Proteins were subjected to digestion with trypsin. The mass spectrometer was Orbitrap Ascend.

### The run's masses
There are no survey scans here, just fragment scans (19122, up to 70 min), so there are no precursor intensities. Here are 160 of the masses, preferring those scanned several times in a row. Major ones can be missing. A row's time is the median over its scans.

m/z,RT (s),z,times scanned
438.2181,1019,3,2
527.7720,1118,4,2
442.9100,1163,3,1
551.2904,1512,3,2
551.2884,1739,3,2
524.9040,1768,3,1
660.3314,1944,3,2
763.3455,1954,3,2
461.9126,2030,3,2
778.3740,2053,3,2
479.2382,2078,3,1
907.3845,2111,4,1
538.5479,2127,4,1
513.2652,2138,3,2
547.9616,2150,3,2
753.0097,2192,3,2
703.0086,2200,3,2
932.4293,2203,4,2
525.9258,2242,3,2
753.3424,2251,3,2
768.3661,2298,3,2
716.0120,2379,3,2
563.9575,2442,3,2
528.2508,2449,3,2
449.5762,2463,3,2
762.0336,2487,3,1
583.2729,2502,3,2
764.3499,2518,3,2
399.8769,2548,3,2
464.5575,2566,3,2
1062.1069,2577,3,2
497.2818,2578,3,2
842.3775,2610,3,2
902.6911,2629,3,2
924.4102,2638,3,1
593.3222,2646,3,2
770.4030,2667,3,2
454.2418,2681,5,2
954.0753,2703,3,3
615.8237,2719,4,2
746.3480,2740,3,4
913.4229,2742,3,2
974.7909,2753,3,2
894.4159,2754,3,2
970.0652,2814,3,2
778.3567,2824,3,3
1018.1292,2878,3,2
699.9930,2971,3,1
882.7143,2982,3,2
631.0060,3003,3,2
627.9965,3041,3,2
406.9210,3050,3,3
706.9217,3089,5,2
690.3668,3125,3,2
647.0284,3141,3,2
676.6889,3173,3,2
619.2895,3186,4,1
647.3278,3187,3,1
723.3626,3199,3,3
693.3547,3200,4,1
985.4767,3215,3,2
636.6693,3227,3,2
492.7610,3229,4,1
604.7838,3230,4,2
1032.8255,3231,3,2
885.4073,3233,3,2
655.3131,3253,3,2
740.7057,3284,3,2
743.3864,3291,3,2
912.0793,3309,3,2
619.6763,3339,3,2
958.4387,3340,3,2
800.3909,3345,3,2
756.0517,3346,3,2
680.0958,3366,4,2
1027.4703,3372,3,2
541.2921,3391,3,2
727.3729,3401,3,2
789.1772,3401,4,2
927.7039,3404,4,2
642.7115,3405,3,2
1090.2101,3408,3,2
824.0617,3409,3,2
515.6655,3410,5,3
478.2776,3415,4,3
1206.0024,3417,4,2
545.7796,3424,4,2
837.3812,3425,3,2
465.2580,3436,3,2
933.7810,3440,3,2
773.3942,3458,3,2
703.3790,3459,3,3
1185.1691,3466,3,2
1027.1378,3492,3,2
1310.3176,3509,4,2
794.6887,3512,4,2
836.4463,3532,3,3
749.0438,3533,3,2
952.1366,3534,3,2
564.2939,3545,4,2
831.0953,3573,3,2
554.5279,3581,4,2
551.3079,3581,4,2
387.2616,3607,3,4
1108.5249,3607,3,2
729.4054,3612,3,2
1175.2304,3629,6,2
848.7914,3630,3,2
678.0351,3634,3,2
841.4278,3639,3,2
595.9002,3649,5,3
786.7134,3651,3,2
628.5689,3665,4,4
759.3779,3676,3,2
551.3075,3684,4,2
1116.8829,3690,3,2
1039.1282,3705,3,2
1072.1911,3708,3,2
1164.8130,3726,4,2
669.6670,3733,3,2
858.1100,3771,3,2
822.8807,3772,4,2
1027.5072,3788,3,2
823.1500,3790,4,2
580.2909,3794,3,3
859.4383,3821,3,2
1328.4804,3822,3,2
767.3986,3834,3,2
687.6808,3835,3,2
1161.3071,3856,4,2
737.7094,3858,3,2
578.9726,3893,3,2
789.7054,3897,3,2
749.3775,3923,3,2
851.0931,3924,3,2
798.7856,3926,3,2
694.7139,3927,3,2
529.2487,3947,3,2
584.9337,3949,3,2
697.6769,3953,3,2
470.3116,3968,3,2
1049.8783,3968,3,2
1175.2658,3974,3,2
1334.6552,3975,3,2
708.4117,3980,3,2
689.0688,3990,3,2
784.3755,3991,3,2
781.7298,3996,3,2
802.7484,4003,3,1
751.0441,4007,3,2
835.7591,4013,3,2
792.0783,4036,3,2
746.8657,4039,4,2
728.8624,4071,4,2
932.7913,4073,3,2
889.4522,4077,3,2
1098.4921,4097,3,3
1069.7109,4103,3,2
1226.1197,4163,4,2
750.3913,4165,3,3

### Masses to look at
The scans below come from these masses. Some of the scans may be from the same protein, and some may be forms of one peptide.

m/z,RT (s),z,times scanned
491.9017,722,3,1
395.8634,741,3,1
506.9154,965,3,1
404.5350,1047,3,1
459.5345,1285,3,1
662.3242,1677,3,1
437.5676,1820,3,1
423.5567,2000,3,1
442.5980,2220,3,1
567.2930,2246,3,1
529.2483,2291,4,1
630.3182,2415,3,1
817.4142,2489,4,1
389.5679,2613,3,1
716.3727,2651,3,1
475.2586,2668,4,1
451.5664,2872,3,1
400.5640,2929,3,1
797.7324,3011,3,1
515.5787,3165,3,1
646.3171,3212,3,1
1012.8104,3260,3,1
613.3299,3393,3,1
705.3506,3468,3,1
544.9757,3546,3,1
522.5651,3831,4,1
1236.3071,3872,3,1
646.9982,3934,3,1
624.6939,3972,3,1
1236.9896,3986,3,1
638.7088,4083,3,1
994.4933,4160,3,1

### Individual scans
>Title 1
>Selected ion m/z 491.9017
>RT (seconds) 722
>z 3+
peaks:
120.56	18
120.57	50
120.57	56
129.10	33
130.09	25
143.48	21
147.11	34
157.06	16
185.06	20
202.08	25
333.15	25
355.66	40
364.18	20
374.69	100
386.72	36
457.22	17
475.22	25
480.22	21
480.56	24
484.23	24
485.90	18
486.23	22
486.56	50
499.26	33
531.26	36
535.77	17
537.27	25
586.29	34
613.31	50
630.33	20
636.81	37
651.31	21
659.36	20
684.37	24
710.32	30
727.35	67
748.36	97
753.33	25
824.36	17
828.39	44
Rank 1: SNTTEISNQQHSK, probability 0.98
Peak assignments: 129.10 = y1-H2O | 130.09 = y1-NH3 | 147.11 = y1 | 185.06 = b2-NH3 | 202.08 = b2 | 485.90 = precursor-H2O+++ | 486.23 = precursor-NH3+++ | 499.26 = y4 | 535.77 = y9++ | 586.29 = y10++ | 636.81 = y11++ | 828.39 = y7
Probably mixed in: IRNDNNPNM[+15.9949]SGVK, 3+, precursor 492.24. Ions: 537.27 = y5 | 613.31 = b5 | 651.31 = y6 | 727.35 = b6 | 748.36 = y7

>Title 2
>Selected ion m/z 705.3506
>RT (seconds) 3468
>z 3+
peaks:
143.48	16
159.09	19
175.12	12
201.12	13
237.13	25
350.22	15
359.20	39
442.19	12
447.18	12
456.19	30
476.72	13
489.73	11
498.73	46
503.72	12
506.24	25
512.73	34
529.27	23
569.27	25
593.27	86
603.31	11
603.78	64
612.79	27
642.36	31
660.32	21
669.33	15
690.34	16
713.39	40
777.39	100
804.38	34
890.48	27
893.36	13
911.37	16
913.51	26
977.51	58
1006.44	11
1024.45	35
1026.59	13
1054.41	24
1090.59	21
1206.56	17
Rank 1: unidentified

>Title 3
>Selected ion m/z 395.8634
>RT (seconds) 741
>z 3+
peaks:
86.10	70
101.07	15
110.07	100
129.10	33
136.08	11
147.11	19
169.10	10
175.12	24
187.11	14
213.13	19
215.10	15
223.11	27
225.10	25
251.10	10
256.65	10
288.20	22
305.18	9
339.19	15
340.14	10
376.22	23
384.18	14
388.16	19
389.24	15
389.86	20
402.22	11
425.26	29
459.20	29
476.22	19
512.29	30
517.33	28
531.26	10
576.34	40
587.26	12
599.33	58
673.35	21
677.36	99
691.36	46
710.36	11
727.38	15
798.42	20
Rank 1: HSYAQSSHIR, probability 0.99
Peak assignments: 86.10 = immonium L/I | 101.07 = immonium Q | 110.07 = immonium H | 136.08 = immonium Y | 175.12 = y1 | 213.13 = y3++ | 223.11 = SY-CO internal | 225.10 = b2 | 251.10 = SY internal | 256.65 = y4++ | 288.20 = y2 | 388.16 = b3 | 389.86 = precursor-H2O+++ | 425.26 = y3 | 459.20 = b4 | 512.29 = y4 | 587.26 = b5 | 599.33 = y5 | 710.36 = y6-NH3 | 727.38 = y6 | 798.42 = y7

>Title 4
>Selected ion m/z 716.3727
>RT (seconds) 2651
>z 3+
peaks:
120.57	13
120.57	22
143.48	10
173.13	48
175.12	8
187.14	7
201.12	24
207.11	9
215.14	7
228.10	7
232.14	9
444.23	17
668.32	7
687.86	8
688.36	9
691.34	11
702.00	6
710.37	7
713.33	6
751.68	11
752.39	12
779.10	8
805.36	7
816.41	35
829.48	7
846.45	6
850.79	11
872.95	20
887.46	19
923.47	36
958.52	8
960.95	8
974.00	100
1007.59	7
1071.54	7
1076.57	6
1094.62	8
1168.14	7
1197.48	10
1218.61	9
Rank 1: TVTTLQERFPSPVETQSAR, probability 0.99
Peak assignments: 173.13 = a2 | 175.12 = y1 | 187.14 = TL-CO internal | 201.12 = b2 | 215.14 = TL internal | 444.23 = y8++ | 687.86 = y12++ | 688.36 = y12++ 13C | 691.34 = y6 | 710.37 = precursor-H2O+++ | 816.41 = y14++ | 872.95 = y15++ | 887.46 = y8 | 923.47 = y16++ | 974.00 = y17++ | 1071.54 = y10 | 1076.57 = b9 | 1218.61 = y11

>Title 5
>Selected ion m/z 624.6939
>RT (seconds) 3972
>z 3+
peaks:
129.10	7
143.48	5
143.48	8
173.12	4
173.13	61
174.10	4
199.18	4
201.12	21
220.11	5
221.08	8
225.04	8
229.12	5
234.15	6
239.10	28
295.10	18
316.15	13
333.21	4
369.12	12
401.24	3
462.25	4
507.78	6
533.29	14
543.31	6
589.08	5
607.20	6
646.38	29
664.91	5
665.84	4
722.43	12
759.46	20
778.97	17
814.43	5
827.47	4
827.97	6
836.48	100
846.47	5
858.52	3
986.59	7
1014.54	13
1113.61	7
Rank 1: SLDLDTIKQVIIAEVSK, probability 0.99
Peak assignments: 129.10 = y1-H2O | 173.13 = a2 | 201.12 = b2 | 229.12 = LD internal | 234.15 = y2 | 316.15 = b3 | 333.21 = y3 | 462.25 = y4 | 507.78 = b9++ | 533.29 = y5 | 646.38 = y6 | 664.91 = y12++ | 722.43 = y13++ | 759.46 = y7 | 778.97 = y14++ | 827.47 = y15-H2O++ | 827.97 = y15-NH3++ | 836.48 = y15++ | 858.52 = y8 | 986.59 = y9 | 1014.54 = b9 | 1113.61 = b10

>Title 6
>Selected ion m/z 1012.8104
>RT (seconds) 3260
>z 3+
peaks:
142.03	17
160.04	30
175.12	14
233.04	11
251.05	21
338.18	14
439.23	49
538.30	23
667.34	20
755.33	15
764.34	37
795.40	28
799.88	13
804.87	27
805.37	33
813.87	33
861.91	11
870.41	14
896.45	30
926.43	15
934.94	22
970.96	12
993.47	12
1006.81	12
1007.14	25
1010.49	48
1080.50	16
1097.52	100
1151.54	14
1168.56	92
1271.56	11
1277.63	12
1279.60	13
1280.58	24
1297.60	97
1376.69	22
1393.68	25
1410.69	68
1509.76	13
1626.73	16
Rank 1: none found

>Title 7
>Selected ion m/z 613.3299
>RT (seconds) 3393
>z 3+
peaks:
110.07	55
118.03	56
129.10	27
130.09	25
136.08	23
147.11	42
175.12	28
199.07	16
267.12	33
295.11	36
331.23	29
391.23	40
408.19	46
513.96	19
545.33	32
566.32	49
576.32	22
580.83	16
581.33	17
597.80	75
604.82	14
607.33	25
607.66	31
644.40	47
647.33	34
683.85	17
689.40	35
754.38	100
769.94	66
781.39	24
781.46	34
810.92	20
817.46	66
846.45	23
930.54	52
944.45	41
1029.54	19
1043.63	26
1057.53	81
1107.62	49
Rank 1: [+26.0157]-DGTPIRDYIHVVDLAK, probability 0.70
Peak assignments: 110.07 = immonium H | 129.10 = y1-H2O | 130.09 = y1-NH3 | 136.08 = immonium Y | 147.11 = y1 | 199.07 = b2 | 331.23 = y3 | 391.23 = y7++ | 545.33 = y5 | 566.32 = y15+++ | 597.80 = b10++ | 607.33 = precursor-H2O+++ | 607.66 = precursor-H2O+++ 13C | 644.40 = y6 | 647.33 = b11++ | 754.38 = b13++ | 769.94 = y13++ | 781.39 = b7 | 781.46 = y7 | 810.92 = b14++ | 846.45 = b15++ | 944.45 = b8 | 1029.54 = a9 | 1057.53 = b9

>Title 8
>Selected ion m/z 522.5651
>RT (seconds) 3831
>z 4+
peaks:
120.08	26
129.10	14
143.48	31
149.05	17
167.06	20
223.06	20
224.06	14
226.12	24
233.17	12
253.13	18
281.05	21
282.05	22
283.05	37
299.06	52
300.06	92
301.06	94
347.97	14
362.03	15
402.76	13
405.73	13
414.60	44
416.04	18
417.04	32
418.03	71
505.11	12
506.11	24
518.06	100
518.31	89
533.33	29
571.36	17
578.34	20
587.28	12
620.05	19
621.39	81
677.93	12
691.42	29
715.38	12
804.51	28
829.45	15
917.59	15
Rank 1: QTFIDKLPQVLLIQFKR, probability 0.99
Peak assignments: 120.08 = immonium F | 226.12 = PQ internal | 402.76 = y6++ | 414.60 = y10+++ | 518.06 = precursor-H2O++++ | 518.31 = precursor-NH3++++ | 533.33 = y13+++ | 578.34 = y4 | 587.28 = b5-H2O | 620.05 = y15+++ | 621.39 = y10++ | 677.93 = y11++ | 691.42 = y5 | 715.38 = b6-H2O | 804.51 = y6 | 829.45 = b7-NH3 | 917.59 = y7

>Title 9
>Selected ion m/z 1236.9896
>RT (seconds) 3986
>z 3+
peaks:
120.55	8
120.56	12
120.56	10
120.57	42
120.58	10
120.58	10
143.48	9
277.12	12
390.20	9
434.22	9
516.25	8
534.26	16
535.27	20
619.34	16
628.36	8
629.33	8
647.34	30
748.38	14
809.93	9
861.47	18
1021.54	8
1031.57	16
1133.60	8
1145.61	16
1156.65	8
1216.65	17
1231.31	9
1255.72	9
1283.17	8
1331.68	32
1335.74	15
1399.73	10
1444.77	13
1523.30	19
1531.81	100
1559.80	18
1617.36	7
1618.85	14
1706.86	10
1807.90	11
Rank 1: FELSGIPPAPR[+14.0157]GVPQIEVTFDVDSNGILNVSAVEK, probability 0.35
Peak assignments: 277.12 = b2 | 390.20 = b3 | 516.25 = b5-H2O | 534.26 = b5 | 619.34 = a6 | 629.33 = b6-H2O | 647.34 = b6 | 1231.31 = precursor-NH3+++ | 1331.68 = b25-H2O++ | 1335.74 = b13 | 1444.77 = y14 | 1523.30 = y29-NH3++ | 1531.81 = y29++ | 1559.80 = y15 | 1706.86 = y16 | 1807.90 = y17

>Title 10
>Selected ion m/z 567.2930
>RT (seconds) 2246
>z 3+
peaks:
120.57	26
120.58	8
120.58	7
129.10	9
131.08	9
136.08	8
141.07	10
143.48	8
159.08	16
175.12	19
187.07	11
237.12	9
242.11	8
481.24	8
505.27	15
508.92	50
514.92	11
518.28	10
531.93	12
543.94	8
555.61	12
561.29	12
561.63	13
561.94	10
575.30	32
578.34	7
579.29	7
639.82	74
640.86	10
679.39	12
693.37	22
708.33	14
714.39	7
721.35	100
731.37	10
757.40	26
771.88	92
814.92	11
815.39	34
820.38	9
Rank 1: ADSFTKEELTQFRK, probability 0.90
Peak assignments: 129.10 = y1-H2O | 159.08 = a2 | 187.07 = b2 | 505.27 = y12+++ | 561.29 = precursor-H2O+++ | 561.63 = precursor-H2O+++ 13C | 578.34 = y4 | 679.39 = y5 | 757.40 = y12++ | 814.92 = y13++

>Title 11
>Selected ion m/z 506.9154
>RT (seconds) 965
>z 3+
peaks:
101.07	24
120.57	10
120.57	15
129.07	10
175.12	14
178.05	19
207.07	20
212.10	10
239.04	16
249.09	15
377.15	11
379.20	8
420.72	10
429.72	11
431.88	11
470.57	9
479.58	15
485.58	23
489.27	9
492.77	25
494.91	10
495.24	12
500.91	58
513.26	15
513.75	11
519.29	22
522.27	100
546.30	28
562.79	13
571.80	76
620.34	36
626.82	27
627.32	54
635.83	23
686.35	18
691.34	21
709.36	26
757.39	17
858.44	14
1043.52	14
Rank 1: M[+15.9949]TQVGQTHTSGSIR, probability 0.99
Peak assignments: 101.07 = immonium Q | 175.12 = y1 | 249.09 = b2 | 377.15 = b3 | 379.20 = y7++ | 420.72 = y8-H2O++ | 429.72 = y8++ | 485.58 = precursor-CH4SO+++ | 500.91 = precursor-H2O+++ | 513.26 = y10-H2O++ | 513.75 = y10-NH3++ | 519.29 = y5 | 522.27 = y10++ | 562.79 = y11-H2O++ | 571.80 = y11++ | 620.34 = y6 | 626.82 = y12-H2O++ | 627.32 = y12-NH3++ | 635.83 = y12++ | 686.35 = y13++ | 757.39 = y7 | 858.44 = y8 | 1043.52 = y10

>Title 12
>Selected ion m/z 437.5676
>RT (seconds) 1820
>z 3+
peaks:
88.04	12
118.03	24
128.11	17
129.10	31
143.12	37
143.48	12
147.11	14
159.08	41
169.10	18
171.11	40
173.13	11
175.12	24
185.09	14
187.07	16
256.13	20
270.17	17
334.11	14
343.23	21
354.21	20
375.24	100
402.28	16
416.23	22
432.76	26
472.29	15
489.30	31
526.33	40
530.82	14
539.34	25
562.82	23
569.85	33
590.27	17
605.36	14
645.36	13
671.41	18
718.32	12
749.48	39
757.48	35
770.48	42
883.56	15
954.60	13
Rank 1: DAM[+15.9949]IDPLHVKR, probability 0.99
Peak assignments: 88.04 = a1 | 159.08 = a2 | 175.12 = y1 | 187.07 = b2 | 270.17 = y4++ | 334.11 = b3 | 375.24 = y6++ | 402.28 = y3 | 416.23 = precursor-CH4SO+++ | 432.76 = y7++ | 489.30 = y8++ | 530.82 = y9-CH4SO++ | 539.34 = y4 | 562.82 = y9++ | 749.48 = y6

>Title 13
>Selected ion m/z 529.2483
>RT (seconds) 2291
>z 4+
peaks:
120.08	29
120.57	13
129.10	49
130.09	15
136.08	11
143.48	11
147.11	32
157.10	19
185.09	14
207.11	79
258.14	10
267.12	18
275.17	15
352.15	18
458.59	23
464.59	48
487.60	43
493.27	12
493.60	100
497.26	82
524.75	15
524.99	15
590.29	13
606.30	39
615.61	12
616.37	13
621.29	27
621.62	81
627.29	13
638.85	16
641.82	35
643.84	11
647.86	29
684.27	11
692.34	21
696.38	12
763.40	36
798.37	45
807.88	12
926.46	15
Rank 1: SFQHC[+57.0215]ATADAVKPDEFYK, probability 0.90
Peak assignments: 120.08 = immonium F | 129.10 = y1-H2O | 130.09 = y1-NH3 | 136.08 = immonium Y | 147.11 = y1 | 207.11 = a2 | 524.75 = precursor-H2O++++ | 524.99 = precursor-NH3++++ | 606.30 = y10++ | 627.29 = y16+++ | 641.82 = y11++ | 692.34 = y12++ | 798.37 = y6 | 807.88 = y14++ | 926.46 = y7

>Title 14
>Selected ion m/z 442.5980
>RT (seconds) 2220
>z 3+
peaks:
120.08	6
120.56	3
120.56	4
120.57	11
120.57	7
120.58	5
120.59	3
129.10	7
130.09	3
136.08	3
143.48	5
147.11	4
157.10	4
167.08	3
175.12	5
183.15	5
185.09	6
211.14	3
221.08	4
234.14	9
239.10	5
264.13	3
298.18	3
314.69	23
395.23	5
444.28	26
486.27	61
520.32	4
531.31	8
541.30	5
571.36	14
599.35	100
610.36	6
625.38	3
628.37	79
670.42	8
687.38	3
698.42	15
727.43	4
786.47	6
Rank 1: RTVEIVPSPISK, probability 0.99
Peak assignments: 120.57 = b2-H2O++ | 129.10 = y1-H2O | 130.09 = y1-NH3 | 147.11 = y1 | 157.10 = PS-CO internal | 167.08 = PS-H2O internal | 183.15 = PI-CO internal | 185.09 = PS internal | 211.14 = PI internal | 234.14 = y2 | 298.18 = SPI internal | 314.69 = y6++ | 395.23 = PSPI internal | 444.28 = y4 | 486.27 = b4 | 531.31 = y5 | 571.36 = a5 | 599.35 = b5 | 610.36 = y6-H2O | 628.37 = y6 | 670.42 = a6 | 698.42 = b6 | 727.43 = y7

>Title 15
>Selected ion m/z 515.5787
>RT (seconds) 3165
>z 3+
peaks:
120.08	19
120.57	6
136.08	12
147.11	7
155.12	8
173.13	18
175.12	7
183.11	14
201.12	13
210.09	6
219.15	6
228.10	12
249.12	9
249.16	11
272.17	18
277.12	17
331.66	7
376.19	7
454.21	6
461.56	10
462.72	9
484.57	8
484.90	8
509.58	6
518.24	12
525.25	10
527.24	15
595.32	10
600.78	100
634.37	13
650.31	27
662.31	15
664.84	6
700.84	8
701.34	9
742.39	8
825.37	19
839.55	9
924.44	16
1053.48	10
Rank 1: GSTVFEVYHAFC[+57.0215]K, probability 0.99
Peak assignments: 120.08 = immonium F | 136.08 = immonium Y | 147.11 = y1 | 173.13 = TV-CO internal | 183.11 = TV-H2O internal | 201.12 = TV internal | 228.10 = b3-H2O | 249.12 = FE-CO internal | 277.12 = FE internal | 331.66 = y5++ | 376.19 = VFE internal | 454.21 = y3 | 462.72 = y7++ | 509.58 = precursor-H2O+++ | 518.24 = y8-H2O++ | 525.25 = y4 | 527.24 = y8++ | 600.78 = y9++ | 650.31 = y10++ | 662.31 = y5 | 700.84 = y11++ | 701.34 = y11++ 13C | 825.37 = y6 | 924.44 = y7 | 1053.48 = y8

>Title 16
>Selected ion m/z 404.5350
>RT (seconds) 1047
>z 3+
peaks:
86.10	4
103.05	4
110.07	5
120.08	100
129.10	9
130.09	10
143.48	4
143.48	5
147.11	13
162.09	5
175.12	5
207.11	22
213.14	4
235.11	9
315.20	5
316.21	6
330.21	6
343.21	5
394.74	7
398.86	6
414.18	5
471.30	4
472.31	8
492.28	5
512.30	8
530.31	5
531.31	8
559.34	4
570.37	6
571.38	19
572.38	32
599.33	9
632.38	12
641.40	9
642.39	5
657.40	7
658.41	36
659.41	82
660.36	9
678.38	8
Rank 1: [+26.0157]-HSYAQSSHIR, probability 0.30
Peak assignments: 86.10 = immonium L/I | 110.07 = immonium H | 175.12 = y1 | 213.14 = y3++ | 398.86 = precursor-NH3+++ | 414.18 = b3 | 512.30 = y4 | 599.33 = y5

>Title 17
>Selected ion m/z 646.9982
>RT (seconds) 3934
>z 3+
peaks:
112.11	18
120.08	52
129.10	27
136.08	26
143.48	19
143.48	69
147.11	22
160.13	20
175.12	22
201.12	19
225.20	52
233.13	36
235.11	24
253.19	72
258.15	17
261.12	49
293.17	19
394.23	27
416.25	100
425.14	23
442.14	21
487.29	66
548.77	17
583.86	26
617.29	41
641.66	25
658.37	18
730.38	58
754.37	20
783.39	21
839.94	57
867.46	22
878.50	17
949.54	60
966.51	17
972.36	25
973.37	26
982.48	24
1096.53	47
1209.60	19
Rank 1: [+26.0157]-YAIENILNDLYNSDKK, probability 0.85
Peak assignments: 129.10 = y1-H2O | 136.08 = immonium Y | 147.11 = y1 | 233.13 = a2 | 261.12 = b2 | 548.77 = y9++ | 617.29 = b5 | 730.38 = b6 | 754.37 = y6 | 783.39 = y13++ | 839.94 = y14++ | 867.46 = y7 | 982.48 = y8 | 1096.53 = y9

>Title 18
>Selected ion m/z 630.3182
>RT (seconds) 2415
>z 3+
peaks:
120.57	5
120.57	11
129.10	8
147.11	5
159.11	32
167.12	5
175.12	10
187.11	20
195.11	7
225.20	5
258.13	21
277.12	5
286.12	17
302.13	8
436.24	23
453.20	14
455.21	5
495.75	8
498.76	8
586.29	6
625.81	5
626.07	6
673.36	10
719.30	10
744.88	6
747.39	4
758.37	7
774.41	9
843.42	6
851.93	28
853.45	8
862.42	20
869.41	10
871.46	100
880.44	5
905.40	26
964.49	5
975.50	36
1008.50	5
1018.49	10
Rank 1: SVDVDKNM[+15.9949]IPTGNIVDR, probability 0.99
Peak assignments: 159.11 = a2 | 175.12 = y1 | 187.11 = b2 | 195.11 = y3++ | 302.13 = b3 | 436.24 = y8++ | 453.20 = b8++ | 673.36 = y6 | 744.88 = y13++ | 758.37 = b7 | 774.41 = y7 | 843.42 = y15-NH3++ | 851.93 = y15++ | 853.45 = y8-H2O | 871.46 = y8 | 905.40 = b8 | 1018.49 = b9

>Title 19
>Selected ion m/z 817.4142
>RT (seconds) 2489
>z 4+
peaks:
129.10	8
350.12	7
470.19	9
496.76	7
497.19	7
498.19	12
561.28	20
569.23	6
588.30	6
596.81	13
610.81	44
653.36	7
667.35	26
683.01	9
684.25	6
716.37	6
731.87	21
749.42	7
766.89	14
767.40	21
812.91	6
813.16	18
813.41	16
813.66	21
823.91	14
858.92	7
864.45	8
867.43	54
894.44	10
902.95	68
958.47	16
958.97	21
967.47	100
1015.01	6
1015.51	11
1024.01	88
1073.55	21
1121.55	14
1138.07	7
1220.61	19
Rank 1: unknown

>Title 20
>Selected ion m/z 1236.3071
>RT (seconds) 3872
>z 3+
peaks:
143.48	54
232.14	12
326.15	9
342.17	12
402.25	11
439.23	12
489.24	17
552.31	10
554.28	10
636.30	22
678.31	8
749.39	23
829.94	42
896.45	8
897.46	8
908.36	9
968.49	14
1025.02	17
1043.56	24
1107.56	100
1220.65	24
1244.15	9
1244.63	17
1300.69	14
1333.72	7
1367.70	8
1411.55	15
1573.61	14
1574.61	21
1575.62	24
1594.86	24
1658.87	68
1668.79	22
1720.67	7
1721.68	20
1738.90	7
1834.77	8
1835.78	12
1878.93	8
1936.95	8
Rank 1: YFNPIGAHPSGLIGEDPLGIPNNLLPYM[+15.9949]AQVAVGR, probability 0.90
Peak assignments: 232.14 = y2 | 326.15 = PNN internal | 402.25 = y4 | 439.23 = IPNN internal | 552.31 = PNNLL internal | 554.28 = y10++ | 829.94 = y15++ | 968.49 = b19++ | 1025.02 = b20++ | 1043.56 = y10-CH4SO | 1107.56 = y10 | 1220.65 = y11 | 1244.15 = b24++ | 1300.69 = b25++ | 1333.72 = y12 | 1367.70 = b13 | 1594.86 = y15-CH4SO | 1658.87 = y15 | 1668.79 = b16 | 1878.93 = b18

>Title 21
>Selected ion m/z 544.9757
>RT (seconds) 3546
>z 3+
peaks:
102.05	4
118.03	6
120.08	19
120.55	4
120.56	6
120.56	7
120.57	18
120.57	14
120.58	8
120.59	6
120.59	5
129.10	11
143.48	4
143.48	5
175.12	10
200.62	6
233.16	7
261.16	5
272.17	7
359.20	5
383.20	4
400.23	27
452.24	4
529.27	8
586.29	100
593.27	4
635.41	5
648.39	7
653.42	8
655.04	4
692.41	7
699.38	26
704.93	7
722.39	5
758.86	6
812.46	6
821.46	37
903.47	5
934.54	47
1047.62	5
Rank 1: KFLVGFELLGEPQR, probability 0.99
Peak assignments: 102.05 = immonium E | 120.08 = immonium F | 175.12 = y1 | 200.62 = y3++ | 233.16 = FL-CO internal | 261.16 = FL internal | 383.20 = y3-NH3 | 400.23 = y3 | 529.27 = y4 | 586.29 = y5 | 692.41 = b6 | 699.38 = y6 | 812.46 = y7 | 821.46 = b7 | 934.54 = b8 | 1047.62 = b9

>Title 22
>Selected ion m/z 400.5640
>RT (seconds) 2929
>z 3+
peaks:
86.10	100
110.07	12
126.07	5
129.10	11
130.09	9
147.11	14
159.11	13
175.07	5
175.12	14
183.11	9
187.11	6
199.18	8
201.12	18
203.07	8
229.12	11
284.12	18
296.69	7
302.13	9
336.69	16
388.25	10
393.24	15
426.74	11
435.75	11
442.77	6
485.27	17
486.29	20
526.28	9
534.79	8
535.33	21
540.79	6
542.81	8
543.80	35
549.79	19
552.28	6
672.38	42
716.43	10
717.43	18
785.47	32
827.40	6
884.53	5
Rank 1: IDSVIHFAGLK, probability 0.99
Peak assignments: 86.10 = immonium L/I | 110.07 = immonium H | 129.10 = y1-H2O | 130.09 = y1-NH3 | 147.11 = y1 | 159.11 = y3++ | 175.07 = DS-CO internal | 187.11 = SV internal | 201.12 = a2 | 203.07 = DS internal | 229.12 = b2 | 284.12 = DSV-H2O internal | 302.13 = DSV internal | 336.69 = y6++ | 388.25 = y4 | 393.24 = y7++ | 442.77 = y8++ | 486.29 = y9++ | 534.79 = y10-H2O++ | 535.33 = y5 | 543.80 = y10++ | 672.38 = y6 | 785.47 = y7 | 884.53 = y8

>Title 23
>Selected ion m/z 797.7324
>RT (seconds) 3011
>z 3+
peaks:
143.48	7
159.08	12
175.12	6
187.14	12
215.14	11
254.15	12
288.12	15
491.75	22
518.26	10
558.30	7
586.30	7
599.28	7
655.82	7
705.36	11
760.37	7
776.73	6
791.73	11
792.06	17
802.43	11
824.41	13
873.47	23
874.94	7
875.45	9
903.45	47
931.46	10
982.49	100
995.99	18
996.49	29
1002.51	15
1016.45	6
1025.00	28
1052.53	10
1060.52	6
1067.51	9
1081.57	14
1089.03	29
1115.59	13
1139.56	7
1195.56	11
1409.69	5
Rank 1: LTGAGWGGC[+57.0215]TVHLVPGGPNGNIEK, probability 0.90
Peak assignments: 159.08 = TG internal | 187.14 = a2 | 215.14 = b2 | 254.15 = b3-H2O | 491.75 = y10++ | 558.30 = a6 | 586.30 = b6 | 599.28 = b12++ | 655.82 = b13++ | 705.36 = b14++ | 791.73 = precursor-H2O+++ | 792.06 = precursor-NH3+++ | 874.94 = y17++ | 875.45 = y17++ 13C | 903.45 = y18++ | 982.49 = y10 | 996.49 = y19++ | 1025.00 = y20++ | 1060.52 = y21++ | 1081.57 = y11 | 1089.03 = y22++ | 1139.56 = y23++ | 1409.69 = b14

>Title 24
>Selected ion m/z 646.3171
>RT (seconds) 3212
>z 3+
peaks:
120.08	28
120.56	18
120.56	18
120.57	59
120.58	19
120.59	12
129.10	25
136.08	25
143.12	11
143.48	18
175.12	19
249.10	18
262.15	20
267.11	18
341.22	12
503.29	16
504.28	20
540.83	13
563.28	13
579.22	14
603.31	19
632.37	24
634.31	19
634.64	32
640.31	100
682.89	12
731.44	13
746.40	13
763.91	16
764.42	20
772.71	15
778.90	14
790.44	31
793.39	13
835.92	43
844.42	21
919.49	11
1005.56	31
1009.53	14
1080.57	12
Rank 1: EHNTDLFADYVKLESR, probability 0.99
Peak assignments: 120.08 = immonium F | 136.08 = immonium Y | 175.12 = y1 | 249.10 = b2-H2O | 262.15 = y2 | 267.11 = b2 | 504.28 = y4 | 579.22 = b5-H2O | 603.31 = y15+++ | 632.37 = y5 | 640.31 = precursor-H2O+++ | 731.44 = y6 | 778.90 = y13++ | 835.92 = y14++ | 1009.53 = y8 | 1080.57 = y9

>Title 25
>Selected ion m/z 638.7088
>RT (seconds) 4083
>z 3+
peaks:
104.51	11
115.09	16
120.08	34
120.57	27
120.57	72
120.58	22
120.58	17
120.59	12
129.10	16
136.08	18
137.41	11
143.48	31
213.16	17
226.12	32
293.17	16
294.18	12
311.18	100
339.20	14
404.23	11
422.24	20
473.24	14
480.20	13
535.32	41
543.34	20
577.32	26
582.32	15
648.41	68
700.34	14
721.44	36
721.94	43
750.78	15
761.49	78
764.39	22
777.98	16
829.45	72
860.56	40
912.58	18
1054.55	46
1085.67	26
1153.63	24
Rank 1: [-17.0265]-QTFIDKLPQVLLIQFK, probability 0.99
Peak assignments: 120.08 = immonium F | 129.10 = y1-H2O | 213.16 = VL internal | 226.12 = PQ internal | 294.18 = y2 | 339.20 = LPQ internal | 422.24 = y3 | 473.24 = b4 | 535.32 = y4 | 543.34 = y9++ | 577.32 = b10++ | 648.41 = y5 | 721.44 = y12++ | 721.94 = y12++ 13C | 761.49 = y6 | 777.98 = y13++ | 829.45 = b7 | 860.56 = y7 | 1054.55 = b9 | 1085.67 = y9 | 1153.63 = b10

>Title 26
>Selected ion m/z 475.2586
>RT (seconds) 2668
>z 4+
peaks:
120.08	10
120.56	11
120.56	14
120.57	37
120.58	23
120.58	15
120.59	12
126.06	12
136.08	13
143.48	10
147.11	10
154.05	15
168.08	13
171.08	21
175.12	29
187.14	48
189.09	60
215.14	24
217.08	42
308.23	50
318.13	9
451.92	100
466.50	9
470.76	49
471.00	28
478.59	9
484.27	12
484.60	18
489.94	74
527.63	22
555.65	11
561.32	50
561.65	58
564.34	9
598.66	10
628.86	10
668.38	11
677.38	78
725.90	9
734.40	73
Rank 1: SETLNPEEIRVEGLRR, probability 0.90
Peak assignments: 175.12 = y1 | 187.14 = TL-CO internal | 189.09 = a2 | 215.14 = TL internal | 217.08 = b2 | 318.13 = b3 | 451.92 = y11+++ | 470.76 = precursor-H2O++++ | 471.00 = precursor-NH3++++ | 489.94 = y12+++ | 527.63 = y13+++ | 561.32 = y14+++ | 561.65 = y14+++ 13C | 564.34 = y9++ | 628.86 = y10++ | 668.38 = y11-H2O++ | 677.38 = y11++ | 725.90 = y12-NH3++ | 734.40 = y12++

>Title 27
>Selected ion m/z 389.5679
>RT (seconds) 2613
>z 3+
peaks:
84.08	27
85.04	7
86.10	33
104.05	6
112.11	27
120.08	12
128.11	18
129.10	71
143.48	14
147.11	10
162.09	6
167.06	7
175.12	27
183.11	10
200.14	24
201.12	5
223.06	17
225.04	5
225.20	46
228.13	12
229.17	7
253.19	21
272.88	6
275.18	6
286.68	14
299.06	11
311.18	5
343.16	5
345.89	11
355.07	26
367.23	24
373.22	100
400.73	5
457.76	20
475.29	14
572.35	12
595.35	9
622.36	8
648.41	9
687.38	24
Rank 1: [+26.0157]-LLNLDAKPTR, probability 0.85
Peak assignments: 84.08 = immonium K-NH3 | 86.10 = immonium L/I | 112.11 = a1 | 175.12 = y1 | 200.14 = AK internal | 225.20 = a2 | 228.13 = LN internal | 253.19 = b2 | 286.68 = y5++ | 343.16 = NLD internal | 367.23 = b3 | 373.22 = y3 | 400.73 = y7++ | 457.76 = y8++ | 572.35 = y5 | 595.35 = b5 | 687.38 = y6

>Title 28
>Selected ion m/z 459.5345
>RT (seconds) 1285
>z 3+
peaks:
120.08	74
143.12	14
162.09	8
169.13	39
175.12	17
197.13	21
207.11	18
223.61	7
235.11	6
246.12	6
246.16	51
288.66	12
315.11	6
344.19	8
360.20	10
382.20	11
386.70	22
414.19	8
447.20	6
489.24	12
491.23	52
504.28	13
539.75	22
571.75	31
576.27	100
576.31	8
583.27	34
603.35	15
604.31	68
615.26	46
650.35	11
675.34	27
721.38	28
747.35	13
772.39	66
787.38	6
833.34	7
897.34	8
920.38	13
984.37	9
Rank 1: FSAEDM[+15.9949]RYDAR, probability 0.99
Peak assignments: 120.08 = immonium F | 175.12 = y1 | 207.11 = a2 | 235.11 = b2 | 246.16 = y2 | 382.20 = y6-CH4SO++ | 414.19 = y6++ | 539.75 = y9-CH4SO++ | 571.75 = y9++ | 583.27 = y10-CH4SO++ | 615.26 = y10++

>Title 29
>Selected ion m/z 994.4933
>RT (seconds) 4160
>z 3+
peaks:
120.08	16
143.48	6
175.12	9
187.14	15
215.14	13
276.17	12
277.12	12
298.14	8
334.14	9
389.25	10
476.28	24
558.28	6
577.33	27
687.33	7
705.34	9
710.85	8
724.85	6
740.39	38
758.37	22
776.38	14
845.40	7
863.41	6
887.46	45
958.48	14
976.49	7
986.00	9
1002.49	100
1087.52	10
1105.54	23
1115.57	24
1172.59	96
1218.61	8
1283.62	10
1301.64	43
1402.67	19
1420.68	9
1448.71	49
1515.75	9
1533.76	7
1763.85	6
Rank 1: TLSSSAQTSIEIDSLFEGIDFYTSITR, probability 0.99
Peak assignments: 120.08 = immonium F | 175.12 = y1 | 187.14 = a2 | 215.14 = b2 | 276.17 = y2 | 277.12 = FE internal | 334.14 = FEG internal | 389.25 = y3 | 476.28 = y4 | 577.33 = y5 | 724.85 = y12++ | 740.39 = y6 | 758.37 = b8-H2O | 776.38 = b8 | 845.40 = b9-H2O | 863.41 = b9 | 887.46 = y7 | 958.48 = b10-H2O | 976.49 = b10 | 1002.49 = y8 | 1087.52 = b11-H2O | 1105.54 = b11 | 1115.57 = y9 | 1172.59 = y10 | 1218.61 = b12 | 1283.62 = y11-H2O | 1301.64 = y11 | 1402.67 = b14-H2O | 1420.68 = b14 | 1448.71 = y12 | 1515.75 = b15-H2O | 1533.76 = b15 | 1763.85 = y15

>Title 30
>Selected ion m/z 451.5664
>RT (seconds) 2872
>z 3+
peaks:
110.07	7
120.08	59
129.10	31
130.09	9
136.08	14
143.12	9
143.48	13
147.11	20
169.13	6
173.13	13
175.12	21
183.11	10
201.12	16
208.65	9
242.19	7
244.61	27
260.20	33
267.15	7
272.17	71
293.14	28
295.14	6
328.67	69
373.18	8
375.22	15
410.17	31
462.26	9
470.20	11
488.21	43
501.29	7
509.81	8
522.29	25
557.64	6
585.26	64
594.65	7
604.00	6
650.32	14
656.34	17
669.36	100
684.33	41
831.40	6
Rank 1: SERDPVFFDLK, probability 0.99
Peak assignments: 120.08 = immonium F | 129.10 = y1-H2O | 130.09 = y1-NH3 | 147.11 = y1 | 242.19 = y2-H2O | 244.61 = b4++ | 260.20 = y2 | 267.15 = FF-CO internal | 293.14 = b5++ | 295.14 = FF internal | 373.18 = b3 | 375.22 = y3 | 410.17 = FFD internal | 470.20 = b4-H2O | 488.21 = b4 | 522.29 = y4 | 585.26 = b5 | 656.34 = a6 | 669.36 = y5 | 684.33 = b6 | 831.40 = b7

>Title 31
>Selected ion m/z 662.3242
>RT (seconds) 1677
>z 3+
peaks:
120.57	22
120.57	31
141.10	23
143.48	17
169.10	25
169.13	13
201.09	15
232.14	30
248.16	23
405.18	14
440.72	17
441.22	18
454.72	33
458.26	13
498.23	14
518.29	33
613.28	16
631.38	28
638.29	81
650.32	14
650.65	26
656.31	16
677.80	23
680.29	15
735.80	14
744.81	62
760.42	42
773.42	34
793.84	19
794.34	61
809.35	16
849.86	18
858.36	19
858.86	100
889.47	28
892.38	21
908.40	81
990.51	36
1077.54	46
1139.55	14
Rank 1: GNHKQDEVSTEELGNVTK, probability 0.90
Peak assignments: 248.16 = y2 | 405.18 = b7++ | 454.72 = b8++ | 498.23 = b9++ | 518.29 = y5 | 613.28 = b11++ | 631.38 = y6 | 677.80 = b12++ | 760.42 = y7 | 809.35 = b7 | 889.47 = y8 | 990.51 = y9 | 1077.54 = y10

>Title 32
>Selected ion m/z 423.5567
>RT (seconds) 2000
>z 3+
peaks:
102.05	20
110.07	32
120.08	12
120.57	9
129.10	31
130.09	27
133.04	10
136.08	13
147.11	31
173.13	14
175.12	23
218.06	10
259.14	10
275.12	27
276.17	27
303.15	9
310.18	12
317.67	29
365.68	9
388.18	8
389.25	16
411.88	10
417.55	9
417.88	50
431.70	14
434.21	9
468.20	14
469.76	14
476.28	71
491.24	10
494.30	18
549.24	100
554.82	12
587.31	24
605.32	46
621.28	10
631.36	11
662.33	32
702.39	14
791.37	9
Rank 1: C[+57.0215]GLHVAHSFLK, probability 0.99
Peak assignments: 110.07 = immonium H | 120.08 = immonium F | 129.10 = y1-H2O | 130.09 = y1-NH3 | 133.04 = a1 | 147.11 = y1 | 218.06 = b2 | 303.15 = a3 | 388.18 = b7++ | 417.55 = precursor-H2O+++ | 417.88 = precursor-NH3+++ | 431.70 = b8++ | 468.20 = b4 | 469.76 = y8++ | 476.28 = y4-H2O | 494.30 = y4 | 554.82 = y10++ | 631.36 = y5 | 702.39 = y6
Probably mixed in: YRNDLESLTR, 3+, precursor 422.89. Ions: 175.12 = y1 | 276.17 = y2 | 389.25 = y3 | 434.21 = b3 | 549.24 = b4 | 605.32 = y5 | 662.33 = b5 | 791.37 = b6

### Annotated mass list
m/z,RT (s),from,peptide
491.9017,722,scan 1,SNTTEISNQQHSK
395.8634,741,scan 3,HSYAQSSHIR
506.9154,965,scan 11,M[+15.9949]TQVGQTHTSGSIR
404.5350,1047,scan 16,[+26.0157]-HSYAQSSHIR (only a guess)
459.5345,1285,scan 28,FSAEDM[+15.9949]RYDAR
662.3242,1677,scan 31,GNHKQDEVSTEELGNVTK
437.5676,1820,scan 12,DAM[+15.9949]IDPLHVKR
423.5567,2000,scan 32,C[+57.0215]GLHVAHSFLK
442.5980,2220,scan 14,RTVEIVPSPISK
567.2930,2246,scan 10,ADSFTKEELTQFRK
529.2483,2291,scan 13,SFQHC[+57.0215]ATADAVKPDEFYK
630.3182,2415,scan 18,SVDVDKNM[+15.9949]IPTGNIVDR
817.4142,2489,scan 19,unknown
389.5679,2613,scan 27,[+26.0157]-LLNLDAKPTR
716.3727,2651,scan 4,TVTTLQERFPSPVETQSAR
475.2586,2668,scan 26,SETLNPEEIRVEGLRR
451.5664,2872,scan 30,SERDPVFFDLK
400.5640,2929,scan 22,IDSVIHFAGLK
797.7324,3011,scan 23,LTGAGWGGC[+57.0215]TVHLVPGGPNGNIEK
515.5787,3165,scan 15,GSTVFEVYHAFC[+57.0215]K
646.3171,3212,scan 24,EHNTDLFADYVKLESR
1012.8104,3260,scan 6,unknown
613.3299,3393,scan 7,[+26.0157]-DGTPIRDYIHVVDLAK (uncertain)
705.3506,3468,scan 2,unknown
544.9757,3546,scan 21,KFLVGFELLGEPQR
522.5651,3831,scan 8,QTFIDKLPQVLLIQFKR
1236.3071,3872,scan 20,YFNPIGAHPSGLIGEDPLGIPNNLLPYM[+15.9949]AQVAVGR
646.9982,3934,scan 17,[+26.0157]-YAIENILNDLYNSDKK
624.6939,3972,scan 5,SLDLDTIKQVIIAEVSK
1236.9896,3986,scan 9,FELSGIPPAPR[+14.0157]GVPQIEVTFDVDSNGILNVSAVEK (only a guess)
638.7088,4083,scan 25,[-17.0265]-QTFIDKLPQVLLIQFK
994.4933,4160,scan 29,TLSSSAQTSIEIDSLFEGIDFYTSITR